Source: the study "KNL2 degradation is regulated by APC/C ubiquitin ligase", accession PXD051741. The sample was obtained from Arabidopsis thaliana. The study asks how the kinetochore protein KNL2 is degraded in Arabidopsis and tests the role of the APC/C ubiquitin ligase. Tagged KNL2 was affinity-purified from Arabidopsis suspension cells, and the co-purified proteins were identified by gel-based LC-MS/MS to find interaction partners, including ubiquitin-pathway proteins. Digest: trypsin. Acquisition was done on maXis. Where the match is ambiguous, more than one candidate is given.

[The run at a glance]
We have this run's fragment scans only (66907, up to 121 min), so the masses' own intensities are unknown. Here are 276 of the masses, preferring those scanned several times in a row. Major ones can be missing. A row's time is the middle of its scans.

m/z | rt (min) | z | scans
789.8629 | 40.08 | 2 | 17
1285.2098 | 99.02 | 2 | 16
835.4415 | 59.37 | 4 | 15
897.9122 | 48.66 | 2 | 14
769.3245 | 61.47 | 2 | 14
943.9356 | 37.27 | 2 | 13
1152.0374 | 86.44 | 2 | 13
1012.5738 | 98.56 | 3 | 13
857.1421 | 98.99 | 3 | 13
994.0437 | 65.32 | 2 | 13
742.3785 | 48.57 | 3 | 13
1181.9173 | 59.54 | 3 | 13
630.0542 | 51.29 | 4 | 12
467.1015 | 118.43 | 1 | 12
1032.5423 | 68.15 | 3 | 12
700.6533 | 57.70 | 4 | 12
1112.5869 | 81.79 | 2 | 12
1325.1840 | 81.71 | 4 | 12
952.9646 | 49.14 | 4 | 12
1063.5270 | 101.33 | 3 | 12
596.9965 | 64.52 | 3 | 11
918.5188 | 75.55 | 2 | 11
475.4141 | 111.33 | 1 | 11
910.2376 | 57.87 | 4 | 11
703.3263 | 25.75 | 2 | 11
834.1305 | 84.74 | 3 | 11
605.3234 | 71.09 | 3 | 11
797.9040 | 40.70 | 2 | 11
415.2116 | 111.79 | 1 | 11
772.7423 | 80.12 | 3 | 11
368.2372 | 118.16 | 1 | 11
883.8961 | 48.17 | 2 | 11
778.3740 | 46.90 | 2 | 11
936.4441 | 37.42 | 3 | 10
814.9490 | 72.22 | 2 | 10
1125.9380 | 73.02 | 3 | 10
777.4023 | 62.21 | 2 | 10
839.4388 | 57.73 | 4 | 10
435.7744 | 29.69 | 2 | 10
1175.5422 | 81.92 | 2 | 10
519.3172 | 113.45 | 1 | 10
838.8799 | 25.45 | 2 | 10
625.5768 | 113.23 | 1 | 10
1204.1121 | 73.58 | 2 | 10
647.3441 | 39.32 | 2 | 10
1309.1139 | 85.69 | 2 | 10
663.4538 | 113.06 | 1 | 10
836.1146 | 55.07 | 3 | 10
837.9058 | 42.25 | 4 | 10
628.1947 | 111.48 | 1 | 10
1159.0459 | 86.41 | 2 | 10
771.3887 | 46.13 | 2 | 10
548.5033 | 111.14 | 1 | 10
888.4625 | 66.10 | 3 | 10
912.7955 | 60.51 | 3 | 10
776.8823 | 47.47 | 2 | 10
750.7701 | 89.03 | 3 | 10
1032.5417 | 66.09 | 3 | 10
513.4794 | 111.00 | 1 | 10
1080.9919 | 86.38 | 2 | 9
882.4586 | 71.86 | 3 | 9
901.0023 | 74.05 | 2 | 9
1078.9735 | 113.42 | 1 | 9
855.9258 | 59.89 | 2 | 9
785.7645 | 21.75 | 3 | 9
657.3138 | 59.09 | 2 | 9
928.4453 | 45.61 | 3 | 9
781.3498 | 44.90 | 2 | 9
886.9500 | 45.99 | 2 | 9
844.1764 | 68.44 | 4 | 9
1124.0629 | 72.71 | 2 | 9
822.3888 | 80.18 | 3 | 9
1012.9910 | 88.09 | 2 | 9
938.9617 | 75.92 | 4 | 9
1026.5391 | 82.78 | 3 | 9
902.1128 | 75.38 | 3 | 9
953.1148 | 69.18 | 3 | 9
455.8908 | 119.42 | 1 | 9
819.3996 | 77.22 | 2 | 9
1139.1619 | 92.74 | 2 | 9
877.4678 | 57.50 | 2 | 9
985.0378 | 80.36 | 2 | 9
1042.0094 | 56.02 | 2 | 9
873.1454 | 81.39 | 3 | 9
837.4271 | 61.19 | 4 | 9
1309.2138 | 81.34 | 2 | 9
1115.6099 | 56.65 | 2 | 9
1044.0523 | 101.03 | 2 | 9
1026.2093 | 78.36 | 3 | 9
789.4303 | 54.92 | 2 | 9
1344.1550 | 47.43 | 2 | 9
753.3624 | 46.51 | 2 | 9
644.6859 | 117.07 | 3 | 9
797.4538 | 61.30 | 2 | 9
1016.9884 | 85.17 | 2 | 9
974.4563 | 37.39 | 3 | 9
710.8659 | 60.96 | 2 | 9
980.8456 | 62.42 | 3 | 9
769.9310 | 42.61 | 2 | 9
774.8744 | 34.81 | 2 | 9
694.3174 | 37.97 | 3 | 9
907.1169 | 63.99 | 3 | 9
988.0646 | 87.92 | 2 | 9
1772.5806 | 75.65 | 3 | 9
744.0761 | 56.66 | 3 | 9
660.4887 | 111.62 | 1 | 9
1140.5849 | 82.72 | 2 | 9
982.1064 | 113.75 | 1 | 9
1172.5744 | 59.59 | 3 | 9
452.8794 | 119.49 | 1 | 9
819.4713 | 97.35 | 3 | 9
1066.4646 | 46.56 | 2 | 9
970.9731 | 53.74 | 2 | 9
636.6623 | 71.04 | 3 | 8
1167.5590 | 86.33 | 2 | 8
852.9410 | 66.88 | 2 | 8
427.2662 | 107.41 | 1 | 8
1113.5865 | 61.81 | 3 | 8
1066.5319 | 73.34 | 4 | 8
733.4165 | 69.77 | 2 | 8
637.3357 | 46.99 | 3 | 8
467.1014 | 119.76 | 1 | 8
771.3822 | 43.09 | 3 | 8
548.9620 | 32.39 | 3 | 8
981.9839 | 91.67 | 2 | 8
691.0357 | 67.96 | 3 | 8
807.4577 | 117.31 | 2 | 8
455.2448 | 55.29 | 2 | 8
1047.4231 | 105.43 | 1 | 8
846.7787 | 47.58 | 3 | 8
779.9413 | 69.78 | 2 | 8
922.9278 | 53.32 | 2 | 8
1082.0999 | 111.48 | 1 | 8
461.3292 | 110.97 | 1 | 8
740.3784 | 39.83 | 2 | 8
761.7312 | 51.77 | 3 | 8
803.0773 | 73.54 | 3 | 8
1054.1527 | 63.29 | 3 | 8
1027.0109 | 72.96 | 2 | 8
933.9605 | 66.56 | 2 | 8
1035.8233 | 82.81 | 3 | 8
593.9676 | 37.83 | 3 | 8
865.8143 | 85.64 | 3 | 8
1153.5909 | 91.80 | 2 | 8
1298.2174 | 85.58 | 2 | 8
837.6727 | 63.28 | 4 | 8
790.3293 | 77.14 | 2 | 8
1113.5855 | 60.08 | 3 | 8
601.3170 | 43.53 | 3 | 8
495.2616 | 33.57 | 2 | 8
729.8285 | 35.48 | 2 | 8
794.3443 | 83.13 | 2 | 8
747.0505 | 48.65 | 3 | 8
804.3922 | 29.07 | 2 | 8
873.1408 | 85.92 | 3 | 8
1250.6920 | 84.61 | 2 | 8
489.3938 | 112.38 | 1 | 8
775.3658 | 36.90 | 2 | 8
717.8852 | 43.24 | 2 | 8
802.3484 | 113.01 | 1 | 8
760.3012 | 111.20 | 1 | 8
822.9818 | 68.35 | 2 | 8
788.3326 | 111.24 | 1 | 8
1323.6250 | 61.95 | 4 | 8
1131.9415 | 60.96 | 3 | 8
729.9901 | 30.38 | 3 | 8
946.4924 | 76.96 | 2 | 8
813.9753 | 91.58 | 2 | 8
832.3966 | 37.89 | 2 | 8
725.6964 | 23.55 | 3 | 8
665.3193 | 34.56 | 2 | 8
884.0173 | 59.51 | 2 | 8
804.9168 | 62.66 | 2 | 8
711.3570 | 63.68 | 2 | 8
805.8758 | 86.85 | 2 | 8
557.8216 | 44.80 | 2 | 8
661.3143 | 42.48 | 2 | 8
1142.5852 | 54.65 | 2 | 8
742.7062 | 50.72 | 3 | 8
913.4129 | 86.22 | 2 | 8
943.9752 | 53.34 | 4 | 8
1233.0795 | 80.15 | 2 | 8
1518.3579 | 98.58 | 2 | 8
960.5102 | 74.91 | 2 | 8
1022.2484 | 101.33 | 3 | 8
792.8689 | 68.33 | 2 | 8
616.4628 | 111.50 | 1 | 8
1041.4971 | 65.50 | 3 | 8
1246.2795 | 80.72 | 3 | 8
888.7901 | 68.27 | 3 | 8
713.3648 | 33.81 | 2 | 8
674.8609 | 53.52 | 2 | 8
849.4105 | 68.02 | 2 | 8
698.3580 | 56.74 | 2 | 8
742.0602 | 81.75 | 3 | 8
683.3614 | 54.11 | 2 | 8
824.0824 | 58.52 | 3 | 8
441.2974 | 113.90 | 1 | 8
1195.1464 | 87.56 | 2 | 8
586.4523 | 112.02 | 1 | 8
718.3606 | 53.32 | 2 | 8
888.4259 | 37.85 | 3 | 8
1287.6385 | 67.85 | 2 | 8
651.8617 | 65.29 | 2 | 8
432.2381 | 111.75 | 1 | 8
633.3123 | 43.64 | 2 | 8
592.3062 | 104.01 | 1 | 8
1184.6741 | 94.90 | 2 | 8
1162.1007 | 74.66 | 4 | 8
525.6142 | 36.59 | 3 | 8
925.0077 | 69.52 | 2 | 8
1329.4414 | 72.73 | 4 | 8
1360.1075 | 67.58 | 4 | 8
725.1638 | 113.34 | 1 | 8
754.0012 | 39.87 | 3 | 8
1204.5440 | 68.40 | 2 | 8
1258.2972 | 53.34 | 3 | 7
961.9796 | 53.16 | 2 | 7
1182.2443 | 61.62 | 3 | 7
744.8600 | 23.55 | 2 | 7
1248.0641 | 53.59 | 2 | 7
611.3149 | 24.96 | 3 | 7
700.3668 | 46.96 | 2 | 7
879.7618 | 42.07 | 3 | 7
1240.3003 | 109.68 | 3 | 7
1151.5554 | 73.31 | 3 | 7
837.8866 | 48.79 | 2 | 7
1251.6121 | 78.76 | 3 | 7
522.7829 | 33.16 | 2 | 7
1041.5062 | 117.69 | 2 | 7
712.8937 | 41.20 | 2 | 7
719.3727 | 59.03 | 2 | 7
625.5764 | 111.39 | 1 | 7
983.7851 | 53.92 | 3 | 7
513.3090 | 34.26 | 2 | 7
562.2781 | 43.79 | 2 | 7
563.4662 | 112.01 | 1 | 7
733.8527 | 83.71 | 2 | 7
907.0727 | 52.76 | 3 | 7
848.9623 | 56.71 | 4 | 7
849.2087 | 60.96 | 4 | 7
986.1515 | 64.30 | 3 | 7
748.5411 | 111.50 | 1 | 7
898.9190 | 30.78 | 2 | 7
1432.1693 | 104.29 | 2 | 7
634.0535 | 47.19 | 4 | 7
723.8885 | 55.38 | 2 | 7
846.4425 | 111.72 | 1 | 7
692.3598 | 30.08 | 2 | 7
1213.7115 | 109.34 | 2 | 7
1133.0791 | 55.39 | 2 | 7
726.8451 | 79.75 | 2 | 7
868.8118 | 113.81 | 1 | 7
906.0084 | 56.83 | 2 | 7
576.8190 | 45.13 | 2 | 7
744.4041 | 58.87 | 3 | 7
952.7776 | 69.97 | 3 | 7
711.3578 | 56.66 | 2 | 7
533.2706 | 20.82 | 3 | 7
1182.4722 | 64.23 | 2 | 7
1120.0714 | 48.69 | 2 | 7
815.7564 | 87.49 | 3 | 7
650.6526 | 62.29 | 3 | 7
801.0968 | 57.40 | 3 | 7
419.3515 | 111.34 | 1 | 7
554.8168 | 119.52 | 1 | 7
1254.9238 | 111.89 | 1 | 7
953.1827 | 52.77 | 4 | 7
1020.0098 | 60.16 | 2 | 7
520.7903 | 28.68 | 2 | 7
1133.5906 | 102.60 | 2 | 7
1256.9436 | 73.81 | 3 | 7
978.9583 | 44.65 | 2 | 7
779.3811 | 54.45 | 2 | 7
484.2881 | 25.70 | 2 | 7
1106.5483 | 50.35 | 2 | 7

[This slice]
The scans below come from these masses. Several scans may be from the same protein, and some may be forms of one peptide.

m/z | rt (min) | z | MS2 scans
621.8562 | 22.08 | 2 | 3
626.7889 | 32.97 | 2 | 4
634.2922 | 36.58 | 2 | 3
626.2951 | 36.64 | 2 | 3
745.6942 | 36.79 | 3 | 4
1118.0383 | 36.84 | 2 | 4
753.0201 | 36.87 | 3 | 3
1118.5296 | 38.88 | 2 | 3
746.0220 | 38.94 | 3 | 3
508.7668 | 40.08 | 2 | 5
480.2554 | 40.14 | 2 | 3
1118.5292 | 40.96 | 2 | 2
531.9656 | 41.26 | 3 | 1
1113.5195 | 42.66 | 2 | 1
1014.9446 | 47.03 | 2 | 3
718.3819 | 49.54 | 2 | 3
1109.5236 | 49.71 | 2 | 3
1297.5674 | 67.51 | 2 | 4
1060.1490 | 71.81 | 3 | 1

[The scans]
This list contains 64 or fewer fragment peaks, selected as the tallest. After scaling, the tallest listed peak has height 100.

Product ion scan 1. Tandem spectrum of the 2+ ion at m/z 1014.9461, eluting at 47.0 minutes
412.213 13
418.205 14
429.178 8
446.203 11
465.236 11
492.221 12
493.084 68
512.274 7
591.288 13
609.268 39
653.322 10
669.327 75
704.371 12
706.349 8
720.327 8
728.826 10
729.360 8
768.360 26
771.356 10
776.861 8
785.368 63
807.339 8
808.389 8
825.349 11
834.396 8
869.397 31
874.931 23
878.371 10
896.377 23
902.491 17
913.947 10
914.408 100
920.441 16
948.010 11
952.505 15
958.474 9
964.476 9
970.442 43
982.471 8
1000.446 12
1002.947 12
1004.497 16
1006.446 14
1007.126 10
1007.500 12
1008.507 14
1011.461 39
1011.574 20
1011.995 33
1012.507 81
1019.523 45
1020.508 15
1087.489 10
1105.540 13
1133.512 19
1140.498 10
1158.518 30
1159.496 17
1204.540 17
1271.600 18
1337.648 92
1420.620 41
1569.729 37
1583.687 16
Best candidate: SNPFYSEAYTTN[+0.9840]GSGTGFK
Conf.: almost certain, 98%
Other contenders: none
Annotated peaks:
b4-NH3 429.178
b4 446.203
b5 609.268
y7 653.322
y8 768.360
b7-H2O 807.339
b7 825.349
y9 869.397
b8-H2O 878.371
b8 896.377
y17^2 914.408
y10 970.442
y11 1133.512
y12 1204.540
y14 1420.620
y15 1583.687

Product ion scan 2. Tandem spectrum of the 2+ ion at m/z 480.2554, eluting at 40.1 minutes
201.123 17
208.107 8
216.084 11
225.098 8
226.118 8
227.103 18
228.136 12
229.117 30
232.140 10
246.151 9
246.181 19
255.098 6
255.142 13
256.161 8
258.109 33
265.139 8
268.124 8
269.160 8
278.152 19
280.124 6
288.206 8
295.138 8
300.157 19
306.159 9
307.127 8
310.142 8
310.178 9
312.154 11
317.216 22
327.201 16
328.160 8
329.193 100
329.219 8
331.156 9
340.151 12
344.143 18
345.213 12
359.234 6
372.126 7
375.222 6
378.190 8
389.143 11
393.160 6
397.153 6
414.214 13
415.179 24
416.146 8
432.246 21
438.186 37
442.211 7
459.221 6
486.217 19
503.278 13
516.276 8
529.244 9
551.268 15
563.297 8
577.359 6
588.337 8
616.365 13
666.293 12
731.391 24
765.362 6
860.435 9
Best candidate: VEDLADAVK
Conf.: almost certain, 99%
Other contenders: none
Annotated peaks:
a2 201.123
b2 229.117
y2 246.181
int(ADA) 258.109
int(DLA) 300.157
y3 317.216
b3 344.143
int(DLAD) 415.179
y4 432.246
y5 503.278
y6 616.365
y7 731.391
y8 860.435

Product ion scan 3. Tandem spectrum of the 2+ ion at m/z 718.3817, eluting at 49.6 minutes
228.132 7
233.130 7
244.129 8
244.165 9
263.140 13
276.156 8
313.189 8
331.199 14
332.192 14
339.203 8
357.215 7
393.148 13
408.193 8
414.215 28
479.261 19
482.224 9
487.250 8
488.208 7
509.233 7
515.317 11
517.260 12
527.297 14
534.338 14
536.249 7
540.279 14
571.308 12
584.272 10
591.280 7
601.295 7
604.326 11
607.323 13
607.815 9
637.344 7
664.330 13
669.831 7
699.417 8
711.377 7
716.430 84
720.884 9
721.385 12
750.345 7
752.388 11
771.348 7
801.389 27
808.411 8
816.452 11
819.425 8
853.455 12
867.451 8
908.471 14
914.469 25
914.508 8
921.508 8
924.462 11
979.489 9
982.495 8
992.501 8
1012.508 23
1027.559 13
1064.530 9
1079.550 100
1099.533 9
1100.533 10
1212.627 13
Best candidate: DLKPENFLFANK
Conf.: almost certain, 99%
Other contenders: none
Annotated peaks:
y2-NH3 244.129
y3 332.192
b3-H2O 339.203
b3 357.215
y4 479.261
y9^2 540.279
int(PENFL) 601.295
y10^2 604.326
y7 853.455
y8 982.495
y9 1079.550

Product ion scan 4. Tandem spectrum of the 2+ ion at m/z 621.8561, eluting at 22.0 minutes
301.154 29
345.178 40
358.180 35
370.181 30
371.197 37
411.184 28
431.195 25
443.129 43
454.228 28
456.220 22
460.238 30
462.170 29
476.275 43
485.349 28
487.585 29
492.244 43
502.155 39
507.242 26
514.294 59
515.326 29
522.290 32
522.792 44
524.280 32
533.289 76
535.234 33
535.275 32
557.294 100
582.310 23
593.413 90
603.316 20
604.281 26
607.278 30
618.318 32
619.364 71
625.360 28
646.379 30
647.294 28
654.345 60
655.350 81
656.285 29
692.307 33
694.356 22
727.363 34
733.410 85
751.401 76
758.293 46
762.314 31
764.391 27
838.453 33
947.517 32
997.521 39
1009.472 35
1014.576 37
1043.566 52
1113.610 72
Best candidate: KAPNVSLGETVK
Conf.: almost certain, 99%
Other contenders: none
Annotated peaks:
y4 476.275
y10^2 522.290
y5 533.289
y6 646.379
y7 733.410
b10 997.521
y10 1043.566

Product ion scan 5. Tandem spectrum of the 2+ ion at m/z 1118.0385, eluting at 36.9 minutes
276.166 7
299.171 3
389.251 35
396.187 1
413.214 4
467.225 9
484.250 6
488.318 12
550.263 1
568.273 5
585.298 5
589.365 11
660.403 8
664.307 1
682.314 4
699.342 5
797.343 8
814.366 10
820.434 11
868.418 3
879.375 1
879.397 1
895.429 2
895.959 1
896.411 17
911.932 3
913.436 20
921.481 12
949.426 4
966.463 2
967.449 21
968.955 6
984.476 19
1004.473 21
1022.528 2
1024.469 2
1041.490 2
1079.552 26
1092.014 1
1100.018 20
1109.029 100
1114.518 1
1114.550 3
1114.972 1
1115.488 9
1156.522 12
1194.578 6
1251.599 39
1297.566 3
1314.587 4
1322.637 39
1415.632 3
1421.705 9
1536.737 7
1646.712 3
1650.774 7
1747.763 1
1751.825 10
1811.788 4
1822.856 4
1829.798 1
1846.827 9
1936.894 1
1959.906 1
Best candidate: QVANATNDVAGDGTTC[+57.0215]ATVLTR
Conf.: almost certain, 99%
Other contenders: none
Annotated peaks:
y2 276.166
b3 299.171
y3 389.251
b4-NH3 396.187
b4 413.214
b5-NH3 467.225
b5 484.250
y4 488.318
b6-NH3 568.273
b6 585.298
y5 589.365
y6 660.403
b7-NH3 682.314
b7 699.342
b8-NH3 797.343
b8 814.366
y7 820.434
b9-H2O 895.429
b9-NH3 896.411
y18^2 911.932
b9 913.436
y8 921.481
b10-H2O 966.463
b10-NH3 967.449
y19^2 968.955
b10 984.476
y20^2 1004.473
y9 1022.528
b11-NH3 1024.469
b11 1041.490
y10 1079.552
parent-H2O^2 1109.029
b12 1156.522
y11 1194.578
y12 1251.599
b14-NH3 1297.566
b14 1314.587
y13 1322.637
b15 1415.632
y14 1421.705
y15 1536.737
b17 1646.712
y16 1650.774
b18 1747.763
y17 1751.825
y18 1822.856
b19-NH3 1829.798
b19 1846.827
y19 1936.894
b20 1959.906

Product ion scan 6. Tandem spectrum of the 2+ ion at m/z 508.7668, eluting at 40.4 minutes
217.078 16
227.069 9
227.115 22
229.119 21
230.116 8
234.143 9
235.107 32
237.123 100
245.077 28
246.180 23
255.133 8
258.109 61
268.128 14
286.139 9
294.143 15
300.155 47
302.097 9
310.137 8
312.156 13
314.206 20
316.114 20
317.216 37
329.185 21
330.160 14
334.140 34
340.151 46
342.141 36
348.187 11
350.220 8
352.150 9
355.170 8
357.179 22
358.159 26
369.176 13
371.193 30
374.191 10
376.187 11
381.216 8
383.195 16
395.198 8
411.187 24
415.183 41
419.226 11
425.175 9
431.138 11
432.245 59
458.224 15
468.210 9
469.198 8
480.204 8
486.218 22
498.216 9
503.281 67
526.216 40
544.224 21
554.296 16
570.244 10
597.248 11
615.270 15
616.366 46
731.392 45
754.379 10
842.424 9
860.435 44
Compared with scan 2, the neutral mass is about 57.02 Da heavier. Recurring here: that scan's y2, y3, y4, y5, y6, y7 and y8. Shifted by that mass: scan 2's b2 to 286.139 (b3 here).
Best candidate: GVEDLADAVK
Conf.: almost certain, 99%
Other contenders: none
Annotated peaks:
y2 246.180
int(ADA) 258.109
b3-H2O 268.128
b3 286.139
int(DLA) 300.155
y3 317.216
int(EDL-H2O) 340.151
int(ADAV) 357.179
int(EDL) 358.159
int(LADA) 371.193
int(DLAD) 415.183
y4 432.245
y5 503.281
y6 616.366
y7 731.392
y8-H2O 842.424
y8 860.435

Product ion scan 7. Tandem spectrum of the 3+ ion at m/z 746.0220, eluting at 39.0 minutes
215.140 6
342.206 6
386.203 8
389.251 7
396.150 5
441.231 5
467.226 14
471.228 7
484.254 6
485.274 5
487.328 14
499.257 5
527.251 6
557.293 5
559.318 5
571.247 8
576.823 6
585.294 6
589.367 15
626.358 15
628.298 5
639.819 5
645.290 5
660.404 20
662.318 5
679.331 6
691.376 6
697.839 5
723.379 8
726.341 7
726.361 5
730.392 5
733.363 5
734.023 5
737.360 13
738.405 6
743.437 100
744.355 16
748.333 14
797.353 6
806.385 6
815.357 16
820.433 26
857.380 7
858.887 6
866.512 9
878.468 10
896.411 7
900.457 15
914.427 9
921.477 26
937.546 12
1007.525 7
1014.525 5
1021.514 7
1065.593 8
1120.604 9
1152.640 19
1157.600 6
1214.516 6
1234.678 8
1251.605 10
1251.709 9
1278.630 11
Against scan 5, the neutral mass is about 0.98 Da heavier. Recurring here: that scan's b5, b6, y3, y5, y6, y7, y8 and y12. Shifted by that mass: that scan's b8 to 815.357, b9 to 914.427.
Best candidate: QVANATN[+0.9840]DVAGDGTTC[+57.0215]ATVLTR
Conf.: highly likely, 90%
Other contenders: none
Annotated peaks:
y3 389.251
b5-NH3 467.226
b5 484.254
b6 585.294
y5 589.367
y6 660.404
b8-H2O 797.353
b8 815.357
y7 820.433
b9-H2O 896.411
b9 914.427
y8 921.477
b13 1214.516
y12 1251.605

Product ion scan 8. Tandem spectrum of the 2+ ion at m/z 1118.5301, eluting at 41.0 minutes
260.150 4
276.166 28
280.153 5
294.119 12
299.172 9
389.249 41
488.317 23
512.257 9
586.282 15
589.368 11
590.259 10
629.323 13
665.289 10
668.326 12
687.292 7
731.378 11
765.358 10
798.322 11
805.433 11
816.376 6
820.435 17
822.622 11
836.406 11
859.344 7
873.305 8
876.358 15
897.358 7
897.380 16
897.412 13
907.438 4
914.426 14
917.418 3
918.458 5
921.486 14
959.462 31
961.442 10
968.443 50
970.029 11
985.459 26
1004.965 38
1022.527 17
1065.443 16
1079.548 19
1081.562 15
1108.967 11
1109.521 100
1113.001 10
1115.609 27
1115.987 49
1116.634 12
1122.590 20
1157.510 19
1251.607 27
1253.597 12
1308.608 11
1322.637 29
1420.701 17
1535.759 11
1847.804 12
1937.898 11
The same neutral mass as scan 7, in a different charge state, but 2 min later. A modification may sit on another residue here, which would move the fragments between the two sites. Recurring here: that scan's b9, y3, y5, y7, y8 and y12.
Best candidate: QVAN[+0.9840]ATNDVAGDGTTC[+57.0215]ATVLTR
Conf.: highly likely, 85%
Other contenders: QVANATN[+0.9840]DVAGDGTTC[+57.0215]ATVLTR (less likely, 10%)
The peaks do not settle the modification site.
Annotated peaks for the first candidate:
y2 276.166
b3 299.172
y3 389.249
y4 488.317
b6 586.282
y5 589.368
b8-NH3 798.322
y7 820.435
b9 914.426
y8 921.486
b10-NH3 968.443
b10 985.459
y20^2 1004.965
y9 1022.527
y10 1079.548
parent-H2O^2 1109.521
b12 1157.510
y12 1251.607
y13 1322.637
b19 1847.804
y19 1937.898

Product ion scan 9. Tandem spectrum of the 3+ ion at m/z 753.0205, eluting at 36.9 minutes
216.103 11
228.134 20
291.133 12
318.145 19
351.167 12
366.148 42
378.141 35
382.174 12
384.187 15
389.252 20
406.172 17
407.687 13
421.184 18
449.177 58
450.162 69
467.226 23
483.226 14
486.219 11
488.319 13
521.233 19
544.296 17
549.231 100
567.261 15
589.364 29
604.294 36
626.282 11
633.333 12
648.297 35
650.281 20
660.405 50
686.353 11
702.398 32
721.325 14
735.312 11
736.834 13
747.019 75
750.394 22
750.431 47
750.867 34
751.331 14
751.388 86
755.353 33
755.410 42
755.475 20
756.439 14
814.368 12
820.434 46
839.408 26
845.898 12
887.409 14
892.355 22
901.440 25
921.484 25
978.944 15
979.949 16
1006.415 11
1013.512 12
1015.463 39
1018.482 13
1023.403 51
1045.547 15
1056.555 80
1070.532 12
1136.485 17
Best candidate: QVANATNDVAGDGTTC[+57.0215]ATVLTR plus a sodium ion in place of a proton (+21.982 Da), site not determined
Conf.: about even, 40%
Other contenders: none
Annotated peaks:
b2 228.134
y3 389.252
b5-NH3 467.226
y4 488.319
y5 589.364
y6 660.405
parent-H2O^3 747.019
b8 814.368
y7 820.434
y17^2 887.409
y8 921.484
y19^2 979.949
y20^2 1015.463

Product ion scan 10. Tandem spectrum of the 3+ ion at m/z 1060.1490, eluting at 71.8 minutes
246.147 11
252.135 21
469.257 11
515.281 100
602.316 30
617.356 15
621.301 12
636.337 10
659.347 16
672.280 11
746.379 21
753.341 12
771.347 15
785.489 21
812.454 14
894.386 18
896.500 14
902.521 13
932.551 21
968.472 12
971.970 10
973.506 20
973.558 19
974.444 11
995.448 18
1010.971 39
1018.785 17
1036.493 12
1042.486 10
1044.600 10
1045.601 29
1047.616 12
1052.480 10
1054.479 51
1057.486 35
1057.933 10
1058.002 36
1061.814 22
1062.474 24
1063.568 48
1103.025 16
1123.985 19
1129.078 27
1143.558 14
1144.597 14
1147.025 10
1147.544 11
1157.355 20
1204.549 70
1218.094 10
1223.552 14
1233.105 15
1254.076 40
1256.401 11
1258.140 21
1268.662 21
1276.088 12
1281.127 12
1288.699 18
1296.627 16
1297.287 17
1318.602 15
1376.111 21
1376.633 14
Best candidate: EALNDEVDTNSEEVVAAIMQDVDTDKDGR
Conf.: about even, 60%
Other contenders: none
Annotated peaks:
b6 672.280
b7-H2O 753.341
b7 771.347
y21^2 1147.025
y22^2 1204.549
y23^2 1254.076
y24^2 1318.602
y25^2 1376.111
Further peaks fit a co-eluting peptide: AVEILEQLVETGSETMDVR (2+, m/z 1060.03): y5 621.301, b8 896.500, y9 995.448, y11 1223.552

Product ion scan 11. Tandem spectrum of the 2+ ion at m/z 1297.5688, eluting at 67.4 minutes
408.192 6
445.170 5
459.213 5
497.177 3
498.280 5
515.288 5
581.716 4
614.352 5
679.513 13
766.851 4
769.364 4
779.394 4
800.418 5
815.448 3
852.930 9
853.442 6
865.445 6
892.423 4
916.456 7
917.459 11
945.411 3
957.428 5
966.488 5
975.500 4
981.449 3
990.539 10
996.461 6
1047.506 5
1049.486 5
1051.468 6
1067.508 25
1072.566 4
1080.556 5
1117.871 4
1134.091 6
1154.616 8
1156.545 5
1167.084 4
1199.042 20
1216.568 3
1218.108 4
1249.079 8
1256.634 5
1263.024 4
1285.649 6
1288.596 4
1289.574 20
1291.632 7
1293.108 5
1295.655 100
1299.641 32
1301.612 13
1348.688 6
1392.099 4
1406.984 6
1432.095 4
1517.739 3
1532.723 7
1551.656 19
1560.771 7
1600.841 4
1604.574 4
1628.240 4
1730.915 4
Best candidate: not identified

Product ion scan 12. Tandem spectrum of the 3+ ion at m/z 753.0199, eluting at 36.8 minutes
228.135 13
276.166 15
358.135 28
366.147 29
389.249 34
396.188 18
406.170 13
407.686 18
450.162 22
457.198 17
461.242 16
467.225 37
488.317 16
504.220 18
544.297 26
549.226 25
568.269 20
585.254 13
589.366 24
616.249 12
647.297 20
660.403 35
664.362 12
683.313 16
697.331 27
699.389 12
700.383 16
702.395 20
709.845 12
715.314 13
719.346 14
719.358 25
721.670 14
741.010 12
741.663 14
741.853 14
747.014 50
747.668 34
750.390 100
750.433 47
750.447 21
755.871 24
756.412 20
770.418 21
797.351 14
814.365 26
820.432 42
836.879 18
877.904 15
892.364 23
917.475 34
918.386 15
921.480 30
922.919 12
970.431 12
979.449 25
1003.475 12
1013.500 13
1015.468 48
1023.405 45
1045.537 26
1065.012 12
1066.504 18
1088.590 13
Relative to scan 5, this peptide measures about 21.98 Da heavier. The peaks in common include scan 5's b8, y2, y3, y4, y5, y6, y7 and y8. Moved by the same mass, divided by the ion's charge: scan 5's y18^2 to 922.919, y20^2 to 1015.468.
Best candidate: QVANATNDVAGDGTTC[+57.0215]ATVLTR and a sodium ion in place of a proton (+21.982 Da), position not fixed by the fragments
Conf.: highly likely, 90%
Other contenders: none
Annotated peaks:
b2 228.135
y2 276.166
y3 389.249
b4-NH3 396.188
y8^2 461.242
b5-NH3 467.225
y4 488.317
b6-NH3 568.269
y5 589.366
y6 660.403
parent-H2O^3 747.014
b8-NH3 797.351
b8 814.365
y7 820.432
y16^2 836.879
y8 921.480
y18^2 922.919
y20^2 1015.468

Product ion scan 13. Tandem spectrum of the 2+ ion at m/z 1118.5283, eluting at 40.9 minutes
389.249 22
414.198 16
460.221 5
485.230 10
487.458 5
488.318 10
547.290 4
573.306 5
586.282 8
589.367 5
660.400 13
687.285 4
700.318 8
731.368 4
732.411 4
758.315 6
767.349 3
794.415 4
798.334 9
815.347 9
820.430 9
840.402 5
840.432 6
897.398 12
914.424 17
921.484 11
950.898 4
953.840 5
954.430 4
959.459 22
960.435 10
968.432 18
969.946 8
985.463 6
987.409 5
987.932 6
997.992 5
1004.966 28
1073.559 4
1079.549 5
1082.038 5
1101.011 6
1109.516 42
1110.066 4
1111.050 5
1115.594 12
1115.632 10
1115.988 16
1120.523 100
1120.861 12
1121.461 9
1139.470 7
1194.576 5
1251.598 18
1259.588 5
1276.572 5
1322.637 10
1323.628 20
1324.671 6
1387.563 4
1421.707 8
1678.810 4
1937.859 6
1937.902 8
The same neutral mass as scan 7, in a different charge state, but 2 min later. A modification may sit on another residue here, which would move the fragments between the two sites. Recurring here: that scan's b8, b9, y3, y5, y6, y7, y8 and y12.
Best candidate: QVAN[+0.9840]ATNDVAGDGTTC[+57.0215]ATVLTR
Conf.: almost certain, 98%
Other contenders: none
Annotated peaks:
y3 389.249
b4 414.198
b5 485.230
y4 488.318
b6 586.282
y5 589.367
y6 660.400
b7 700.318
b8-NH3 798.334
b8 815.347
y7 820.430
b9-NH3 897.398
b9 914.424
y8 921.484
y19-H2O^2 960.435
b10-NH3 968.432
b10 985.463
y20^2 1004.966
y10 1079.549
parent-H2O^2 1109.516
y11 1194.576
y12 1251.598
y13 1322.637
y14 1421.707
y19 1937.902

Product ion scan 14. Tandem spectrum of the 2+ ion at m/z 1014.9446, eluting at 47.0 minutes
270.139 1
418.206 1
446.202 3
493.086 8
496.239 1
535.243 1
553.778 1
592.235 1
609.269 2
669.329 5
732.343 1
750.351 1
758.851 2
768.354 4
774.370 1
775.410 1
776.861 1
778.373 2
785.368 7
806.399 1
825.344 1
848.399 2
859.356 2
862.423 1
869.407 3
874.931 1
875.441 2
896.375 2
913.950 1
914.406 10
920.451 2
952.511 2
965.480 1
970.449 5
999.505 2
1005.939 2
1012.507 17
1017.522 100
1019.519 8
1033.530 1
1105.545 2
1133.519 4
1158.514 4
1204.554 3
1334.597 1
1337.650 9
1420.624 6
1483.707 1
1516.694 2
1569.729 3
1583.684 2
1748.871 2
The same precursor as scan 1 and at about the same time. The peaks in common include scan 1's y8, y9, y10, y11, y12, y14, y15 and y17^2.
Best candidate: SNPFYSEAYTTN[+0.9840]GSGTGFK
Conf.: more likely than not, 80%
Other contenders: none
Annotated peaks:
b4 446.202
b5-NH3 592.235
b5 609.269
y8-H2O 750.351
y8 768.354
b7 825.344
y9 869.407
b8 896.375
y17^2 914.406
y10 970.449
parent-H2O^2 1005.939
y11 1133.519
y12 1204.554
y14 1420.624
y15 1583.684

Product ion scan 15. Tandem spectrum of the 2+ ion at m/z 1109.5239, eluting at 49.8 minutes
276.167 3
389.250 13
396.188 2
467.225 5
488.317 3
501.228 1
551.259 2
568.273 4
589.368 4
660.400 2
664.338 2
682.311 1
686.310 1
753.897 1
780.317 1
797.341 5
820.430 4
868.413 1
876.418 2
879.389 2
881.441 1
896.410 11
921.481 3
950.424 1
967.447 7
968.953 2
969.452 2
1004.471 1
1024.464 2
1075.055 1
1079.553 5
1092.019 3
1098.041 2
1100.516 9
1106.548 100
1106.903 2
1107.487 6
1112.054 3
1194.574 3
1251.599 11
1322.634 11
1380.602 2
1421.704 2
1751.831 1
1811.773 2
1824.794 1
Compared with scan 5, the neutral mass is about 17.03 Da lighter. Shared peaks include scan 5's y10, y11, y12, y13, y14, y17, y19^2 and y20^2. Moved by the same mass: that scan's b4 to 396.188, b5 to 467.225, b6 to 568.273, b7 to 682.311, b8 to 797.341.
Best candidate: [-17.0265]-QVANATNDVAGDGTTC[+57.0215]ATVLTR
Conf.: almost certain, 99%
Other contenders: none
Annotated peaks:
y2 276.167
y3 389.250
b4 396.188
b5 467.225
y4 488.317
b6 568.273
y5 589.368
y6 660.400
b7 682.311
b8-NH3 780.317
b8 797.341
y7 820.430
a9 868.413
y17^2 876.418
b9-NH3 879.389
b9 896.410
y8 921.481
b10-NH3 950.424
b10 967.447
y19^2 968.953
y19^2+i 969.452
y20^2 1004.471
b11 1024.464
y10 1079.553
parent-H2O^2 1100.516
y11 1194.574
y12 1251.599
y13 1322.634
b15-H2O 1380.602
y14 1421.704
y17 1751.831
b19-H2O 1811.773

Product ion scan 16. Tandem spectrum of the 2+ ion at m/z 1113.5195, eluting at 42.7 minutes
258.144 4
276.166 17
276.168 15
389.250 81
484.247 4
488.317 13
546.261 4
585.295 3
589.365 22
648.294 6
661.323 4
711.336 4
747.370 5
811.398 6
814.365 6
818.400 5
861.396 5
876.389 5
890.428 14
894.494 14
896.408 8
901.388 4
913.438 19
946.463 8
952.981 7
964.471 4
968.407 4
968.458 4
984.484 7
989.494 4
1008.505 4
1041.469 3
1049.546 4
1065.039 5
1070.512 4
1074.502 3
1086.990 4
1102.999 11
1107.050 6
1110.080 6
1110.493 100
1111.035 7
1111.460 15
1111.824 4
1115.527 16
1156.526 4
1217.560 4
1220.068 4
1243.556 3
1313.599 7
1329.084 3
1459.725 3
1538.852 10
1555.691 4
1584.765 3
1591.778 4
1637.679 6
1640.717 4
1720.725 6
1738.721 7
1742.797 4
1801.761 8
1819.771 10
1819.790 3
Compared with scan 5, this peptide measures about 9.04 Da lighter. The peaks in common include scan 5's b8, b9, b10, b12, y2, y3, y4 and y5. Moved by the same mass: that scan's b17 to 1637.679, b18 to 1738.721, y7 to 811.398, y10 to 1070.512, y13 to 1313.599.
Best candidate: QVANATNDVAGDGTTC[+47.9847]ATVLTR
Conf.: highly likely, 85%
Other contenders: none
Annotated peaks:
y2 276.166
y3 389.250
b5 484.247
y4 488.317
b6 585.295
y5 589.365
y13-H2O^2 648.294
y7 811.398
b8 814.365
b9-NH3 896.408
b9 913.438
b10 984.484
y10 1070.512
b12 1156.526
y13 1313.599
b17 1637.679
b18-H2O 1720.725
b18 1738.721
y17 1742.797
b19-H2O 1819.771

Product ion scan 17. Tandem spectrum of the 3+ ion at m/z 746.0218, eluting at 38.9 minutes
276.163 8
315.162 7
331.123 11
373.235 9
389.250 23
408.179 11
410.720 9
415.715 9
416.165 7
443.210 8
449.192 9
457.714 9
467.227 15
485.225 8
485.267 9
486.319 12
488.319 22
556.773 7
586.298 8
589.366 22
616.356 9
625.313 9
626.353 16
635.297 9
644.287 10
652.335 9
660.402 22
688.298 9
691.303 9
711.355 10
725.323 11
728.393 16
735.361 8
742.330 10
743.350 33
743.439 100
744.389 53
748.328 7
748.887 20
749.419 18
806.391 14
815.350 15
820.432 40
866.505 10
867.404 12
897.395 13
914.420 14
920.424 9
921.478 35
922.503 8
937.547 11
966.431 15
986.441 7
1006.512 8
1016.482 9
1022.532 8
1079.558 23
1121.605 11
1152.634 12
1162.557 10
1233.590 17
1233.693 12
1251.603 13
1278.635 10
The same precursor as scan 7 and at about the same time. Shared peaks include that scan's b8, b9, y3, y5, y6, y7, y8 and y12.
Best candidate: QVANATN[+0.9840]DVAGDGTTC[+57.0215]ATVLTR
Conf.: about even, 55%
Other contenders: QVAN[+0.9840]ATNDVAGDGTTC[+57.0215]ATVLTR (less likely, 30%); Q[+0.9840]VANATNDVAGDGTTC[+57.0215]ATVLTR (less likely, 5%)
The peaks do not settle the modification site.
Annotated peaks for the first candidate:
y2 276.163
int(GDGT) 331.123
y3 389.250
y7^2 410.720
b5-NH3 467.227
y4 488.319
y5 589.366
y6 660.402
y14^2 711.355
b8 815.350
y7 820.432
b9-NH3 897.395
b9 914.420
y8 921.478
y9 1022.532
y10 1079.558
y12-H2O 1233.590
y12 1251.603

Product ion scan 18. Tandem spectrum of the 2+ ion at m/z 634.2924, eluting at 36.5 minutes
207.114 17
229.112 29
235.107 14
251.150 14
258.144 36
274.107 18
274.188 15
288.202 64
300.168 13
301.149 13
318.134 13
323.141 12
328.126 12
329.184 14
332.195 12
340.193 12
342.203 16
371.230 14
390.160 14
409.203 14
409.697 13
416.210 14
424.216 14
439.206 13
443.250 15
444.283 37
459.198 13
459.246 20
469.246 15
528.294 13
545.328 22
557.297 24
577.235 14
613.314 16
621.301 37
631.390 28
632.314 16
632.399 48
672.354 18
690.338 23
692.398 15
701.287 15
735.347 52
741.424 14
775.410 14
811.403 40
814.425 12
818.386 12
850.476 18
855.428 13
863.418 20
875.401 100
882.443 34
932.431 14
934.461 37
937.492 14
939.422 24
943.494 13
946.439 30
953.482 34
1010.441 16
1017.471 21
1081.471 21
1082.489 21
Best candidate: SVAAGM[+15.9949]NAM[+15.9949]DLR
Conf.: almost certain, 99%
Other contenders: none
Annotated peaks:
b3 258.144
y2 288.202
b4 329.184
y5 621.301
b8-NH3 701.287
y6 735.347
y7-CH4SO 818.386
y8-CH4SO 875.401
y9-CH4SO 946.439
y9 1010.441
y10-CH4SO 1017.471
y10 1081.471

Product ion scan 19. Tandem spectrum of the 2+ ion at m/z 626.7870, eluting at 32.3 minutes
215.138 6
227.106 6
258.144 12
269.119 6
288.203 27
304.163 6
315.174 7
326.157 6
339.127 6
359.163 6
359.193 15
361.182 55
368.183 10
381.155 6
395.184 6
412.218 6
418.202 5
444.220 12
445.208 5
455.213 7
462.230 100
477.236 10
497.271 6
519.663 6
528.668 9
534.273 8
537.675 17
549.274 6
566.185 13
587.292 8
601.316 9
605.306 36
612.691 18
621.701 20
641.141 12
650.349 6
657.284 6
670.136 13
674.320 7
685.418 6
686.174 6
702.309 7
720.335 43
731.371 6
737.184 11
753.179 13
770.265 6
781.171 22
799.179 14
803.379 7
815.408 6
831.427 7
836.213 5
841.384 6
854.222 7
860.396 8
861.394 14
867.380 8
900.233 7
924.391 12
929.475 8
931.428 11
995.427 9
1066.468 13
Compared with scan 18, the neutral mass is about 15.01 Da lighter. The peaks in common include scan 18's b3 and y2. Shifted by that mass: scan 18's y6 to 720.335, y9 to 995.427, y10 to 1066.468.
Best candidate: SVAAGM[+15.9949]N[+0.9840]AMDLR
Conf.: almost certain, 99%
Other contenders: none
Annotated peaks:
b3 258.144
y2 288.203
y4 534.273
y5-H2O 587.292
y5 605.306
y6 720.335
y8-CH4SO 860.396
y7 867.380
y8 924.391
y9-CH4SO 931.428
y9 995.427
y10 1066.468

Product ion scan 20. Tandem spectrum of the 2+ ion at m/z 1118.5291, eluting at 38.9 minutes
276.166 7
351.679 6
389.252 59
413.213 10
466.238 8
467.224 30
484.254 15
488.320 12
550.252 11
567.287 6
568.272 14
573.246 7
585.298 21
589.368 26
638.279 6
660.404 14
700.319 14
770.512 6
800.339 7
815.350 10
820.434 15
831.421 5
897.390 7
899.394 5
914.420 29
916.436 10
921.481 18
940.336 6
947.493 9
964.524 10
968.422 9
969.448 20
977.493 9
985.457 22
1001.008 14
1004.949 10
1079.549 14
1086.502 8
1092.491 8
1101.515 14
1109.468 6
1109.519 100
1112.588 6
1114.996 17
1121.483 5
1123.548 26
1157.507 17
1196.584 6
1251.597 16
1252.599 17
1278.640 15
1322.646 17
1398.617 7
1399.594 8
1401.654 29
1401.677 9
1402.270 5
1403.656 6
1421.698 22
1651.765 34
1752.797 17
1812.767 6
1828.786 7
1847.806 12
The same neutral mass as scan 7, at another charge and at about the same time. The peaks in common include scan 7's b8, b9, y3, y5, y6, y7, y8 and y12.
Best candidate: QVANATN[+0.9840]DVAGDGTTC[+57.0215]ATVLTR
Conf.: almost certain, 98%
Other contenders: none
Annotated peaks:
y2 276.166
y3 389.252
b4 413.213
b5-H2O 466.238
b5-NH3 467.224
b5 484.254
y4 488.320
b6-H2O 567.287
b6-NH3 568.272
b6 585.298
y5 589.368
y6 660.404
b7 700.319
b8 815.350
y7 820.434
b9-NH3 897.390
b9 914.420
y8 921.481
b10-NH3 968.422
y19^2 969.448
b10 985.457
y10 1079.549
parent-H2O^2 1109.519
b12 1157.507
y12 1251.597
y12+i 1252.599
y13 1322.646
b15-H2O 1398.617
b15-NH3 1399.594
y14 1421.698
y16 1651.765
y17 1752.797
b19 1847.806

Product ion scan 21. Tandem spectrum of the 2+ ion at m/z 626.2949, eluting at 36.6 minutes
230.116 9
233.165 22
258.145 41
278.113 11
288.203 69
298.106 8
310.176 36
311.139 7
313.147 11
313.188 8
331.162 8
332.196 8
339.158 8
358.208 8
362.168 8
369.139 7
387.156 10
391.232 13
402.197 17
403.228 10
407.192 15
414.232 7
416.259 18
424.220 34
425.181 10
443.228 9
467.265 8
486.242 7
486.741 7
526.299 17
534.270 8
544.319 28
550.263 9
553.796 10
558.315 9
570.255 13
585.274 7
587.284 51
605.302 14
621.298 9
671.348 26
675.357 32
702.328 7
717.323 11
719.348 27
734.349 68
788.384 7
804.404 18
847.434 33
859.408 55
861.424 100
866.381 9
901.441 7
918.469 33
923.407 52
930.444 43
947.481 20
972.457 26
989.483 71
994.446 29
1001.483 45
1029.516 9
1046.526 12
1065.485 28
Against scan 18, the neutral mass is about 16.00 Da lighter. The peaks in common include scan 18's b3 and y2. Moved by the same mass: that scan's y5 to 605.302, y6 to 719.348, y9 to 994.446, y10 to 1065.485.
Best candidate: SVAAGM[+15.9949]NAMDLR
Conf.: almost certain, 98%
Other contenders: none
Annotated peaks:
b3 258.145
y2 288.203
y3 403.228
y7-NH3^2 425.181
y4 534.270
y5 605.302
y6-NH3 702.328
y6 719.348
y8-CH4SO 859.408
y7 866.381
y8 923.407
y9-CH4SO 930.444
y9 994.446
y10-CH4SO 1001.483
y10 1065.485
Further peaks fit a co-eluting peptide: TTQALFYNYK (2+, m/z 624.82): y2 310.176, b3 331.162, b4 402.197, y3 424.220, y4 587.284, y5 734.349, y6 847.434, y7 918.469, y8 1046.526

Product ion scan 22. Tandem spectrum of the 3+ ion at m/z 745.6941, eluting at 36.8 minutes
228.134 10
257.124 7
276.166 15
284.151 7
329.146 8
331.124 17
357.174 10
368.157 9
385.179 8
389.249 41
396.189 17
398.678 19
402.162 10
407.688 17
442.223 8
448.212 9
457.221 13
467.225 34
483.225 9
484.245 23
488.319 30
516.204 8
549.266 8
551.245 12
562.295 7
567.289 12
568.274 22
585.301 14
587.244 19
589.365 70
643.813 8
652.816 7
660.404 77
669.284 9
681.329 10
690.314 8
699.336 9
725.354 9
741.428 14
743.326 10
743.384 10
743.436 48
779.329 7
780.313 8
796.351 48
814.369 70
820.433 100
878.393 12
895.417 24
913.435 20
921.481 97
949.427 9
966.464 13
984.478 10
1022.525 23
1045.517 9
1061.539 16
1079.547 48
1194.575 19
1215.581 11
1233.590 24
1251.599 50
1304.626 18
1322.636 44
The same neutral mass as scan 5, in a different charge state and at about the same time. Recurring here: that scan's y6, y7, y8, y9, y10, y11, y12 and y13.
Best candidate: QVANATNDVAGDGTTC[+57.0215]ATVLTR
Conf.: almost certain, 99%
Other contenders: none
Annotated peaks:
b2 228.134
int(ANA) 257.124
y2 276.166
int(NDV) 329.146
int(TND) 331.124
y3 389.249
b4-NH3 396.189
int(ATND) 402.162
b5-NH3 467.225
y4 488.319
b6-H2O 567.289
b6-NH3 568.274
b6 585.301
y5 589.365
y13-H2O^2 652.816
y6 660.404
b7-H2O 681.329
b7 699.336
b8-H2O 796.351
b8 814.369
y7 820.433
b9-H2O 895.417
b9 913.435
y8 921.481
b10-H2O 966.464
b10 984.478
y9 1022.525
y10-H2O 1061.539
y10 1079.547
y11 1194.575
y12-H2O 1233.590
y12 1251.599
y13-H2O 1304.626
y13 1322.636

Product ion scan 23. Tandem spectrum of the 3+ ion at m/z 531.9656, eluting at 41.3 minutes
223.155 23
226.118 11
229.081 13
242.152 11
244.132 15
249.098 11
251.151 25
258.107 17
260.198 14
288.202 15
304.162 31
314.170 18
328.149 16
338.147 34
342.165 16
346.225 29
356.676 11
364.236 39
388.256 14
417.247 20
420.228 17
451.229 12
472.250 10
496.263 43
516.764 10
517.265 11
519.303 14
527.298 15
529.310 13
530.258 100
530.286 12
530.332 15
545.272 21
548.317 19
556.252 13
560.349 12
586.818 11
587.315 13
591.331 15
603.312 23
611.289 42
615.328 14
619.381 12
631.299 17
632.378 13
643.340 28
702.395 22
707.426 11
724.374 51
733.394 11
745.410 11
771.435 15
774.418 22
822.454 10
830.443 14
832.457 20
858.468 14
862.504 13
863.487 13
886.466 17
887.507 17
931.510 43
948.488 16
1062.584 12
Best candidate: HIIPVFDKLPEER via the M+1 peak
Conf.: highly likely, 90%
Other contenders: none
Annotated peaks:
a2 223.155
b2 251.151
y2 304.162
b3-H2O 346.225
b3 364.236
y8^2 517.265
y4 530.258
b5 560.349
y10^2 615.328
y5 643.340
b6 707.426
y6 771.435
b7 822.454
y7 886.466

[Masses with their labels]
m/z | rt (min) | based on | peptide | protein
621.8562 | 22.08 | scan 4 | KAPNVSLGETVK | CPK8 (or a close relative)
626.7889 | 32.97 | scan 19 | SVAAGM[+15.9949]N[+0.9840]AMDLR | CPN60 (or a close relative)
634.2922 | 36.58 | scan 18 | SVAAGM[+15.9949]NAM[+15.9949]DLR | CPN60 (or a close relative)
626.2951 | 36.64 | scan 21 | SVAAGM[+15.9949]NAMDLR | CPN60 (or a close relative)
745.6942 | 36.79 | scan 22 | QVANATNDVAGDGTTC[+57.0215]ATVLTR | CPN60 (or a close relative)
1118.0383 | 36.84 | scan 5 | QVANATNDVAGDGTTC[+57.0215]ATVLTR | CPN60 (or a close relative)
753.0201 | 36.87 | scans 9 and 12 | QVANATNDVAGDGTTC[+57.0215]ATVLTR and a sodium ion in place of a proton (+21.982 Da), position not fixed by the fragments | CPN60 (or a close relative)
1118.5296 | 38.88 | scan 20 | QVANATN[+0.9840]DVAGDGTTC[+57.0215]ATVLTR | CPN60 (or a close relative)
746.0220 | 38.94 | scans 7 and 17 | QVANATN[+0.9840]DVAGDGTTC[+57.0215]ATVLTR | CPN60 (or a close relative)
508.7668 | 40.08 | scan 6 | GVEDLADAVK | CPN60 (or a close relative)
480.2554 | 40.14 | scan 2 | VEDLADAVK | CPN60 (or a close relative)
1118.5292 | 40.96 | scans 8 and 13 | QVAN[+0.9840]ATNDVAGDGTTC[+57.0215]ATVLTR | CPN60 (or a close relative)
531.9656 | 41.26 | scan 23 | HIIPVFDKLPEER via the M+1 peak | hypothetical protein (A0A7G2EF98)
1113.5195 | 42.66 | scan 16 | QVANATNDVAGDGTTC[+47.9847]ATVLTR | CPN60 (or a close relative)
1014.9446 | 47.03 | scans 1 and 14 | SNPFYSEAYTTN[+0.9840]GSGTGFK | CPK8
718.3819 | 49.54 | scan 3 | DLKPENFLFANK | CPK8 (or a close relative)
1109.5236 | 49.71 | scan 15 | [-17.0265]-QVANATNDVAGDGTTC[+57.0215]ATVLTR | CPN60 (or a close relative)
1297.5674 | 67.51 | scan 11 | no label | -
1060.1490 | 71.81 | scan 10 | EALNDEVDTNSEEVVAAIMQDVDTDKDGR (uncertain) | CPK8, if the peptide is right

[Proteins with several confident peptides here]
- Scans 1, 3 and 4: 3 peptides of Calcium-dependent protein kinase 8 (CPK8, Q42438). These scans cover residues 23-41, 181-192 and 320-331 of its 533 residues. 2 of the peptides could also come from a close relative. Scans 10 and 14 may belong here too.
- Scans 2, 5, 6, 7, 8, 12, 13, 15, 16, 17, 18, 19, 20, 21 and 22: 4 peptides of Chaperonin CPN60, mitochondrial (CPN60, P29197). These scans cover residues 49-58, 106-127 and 136-147 of its 577 residues. Each could also come from a close relative. Scan 9 may belong here too.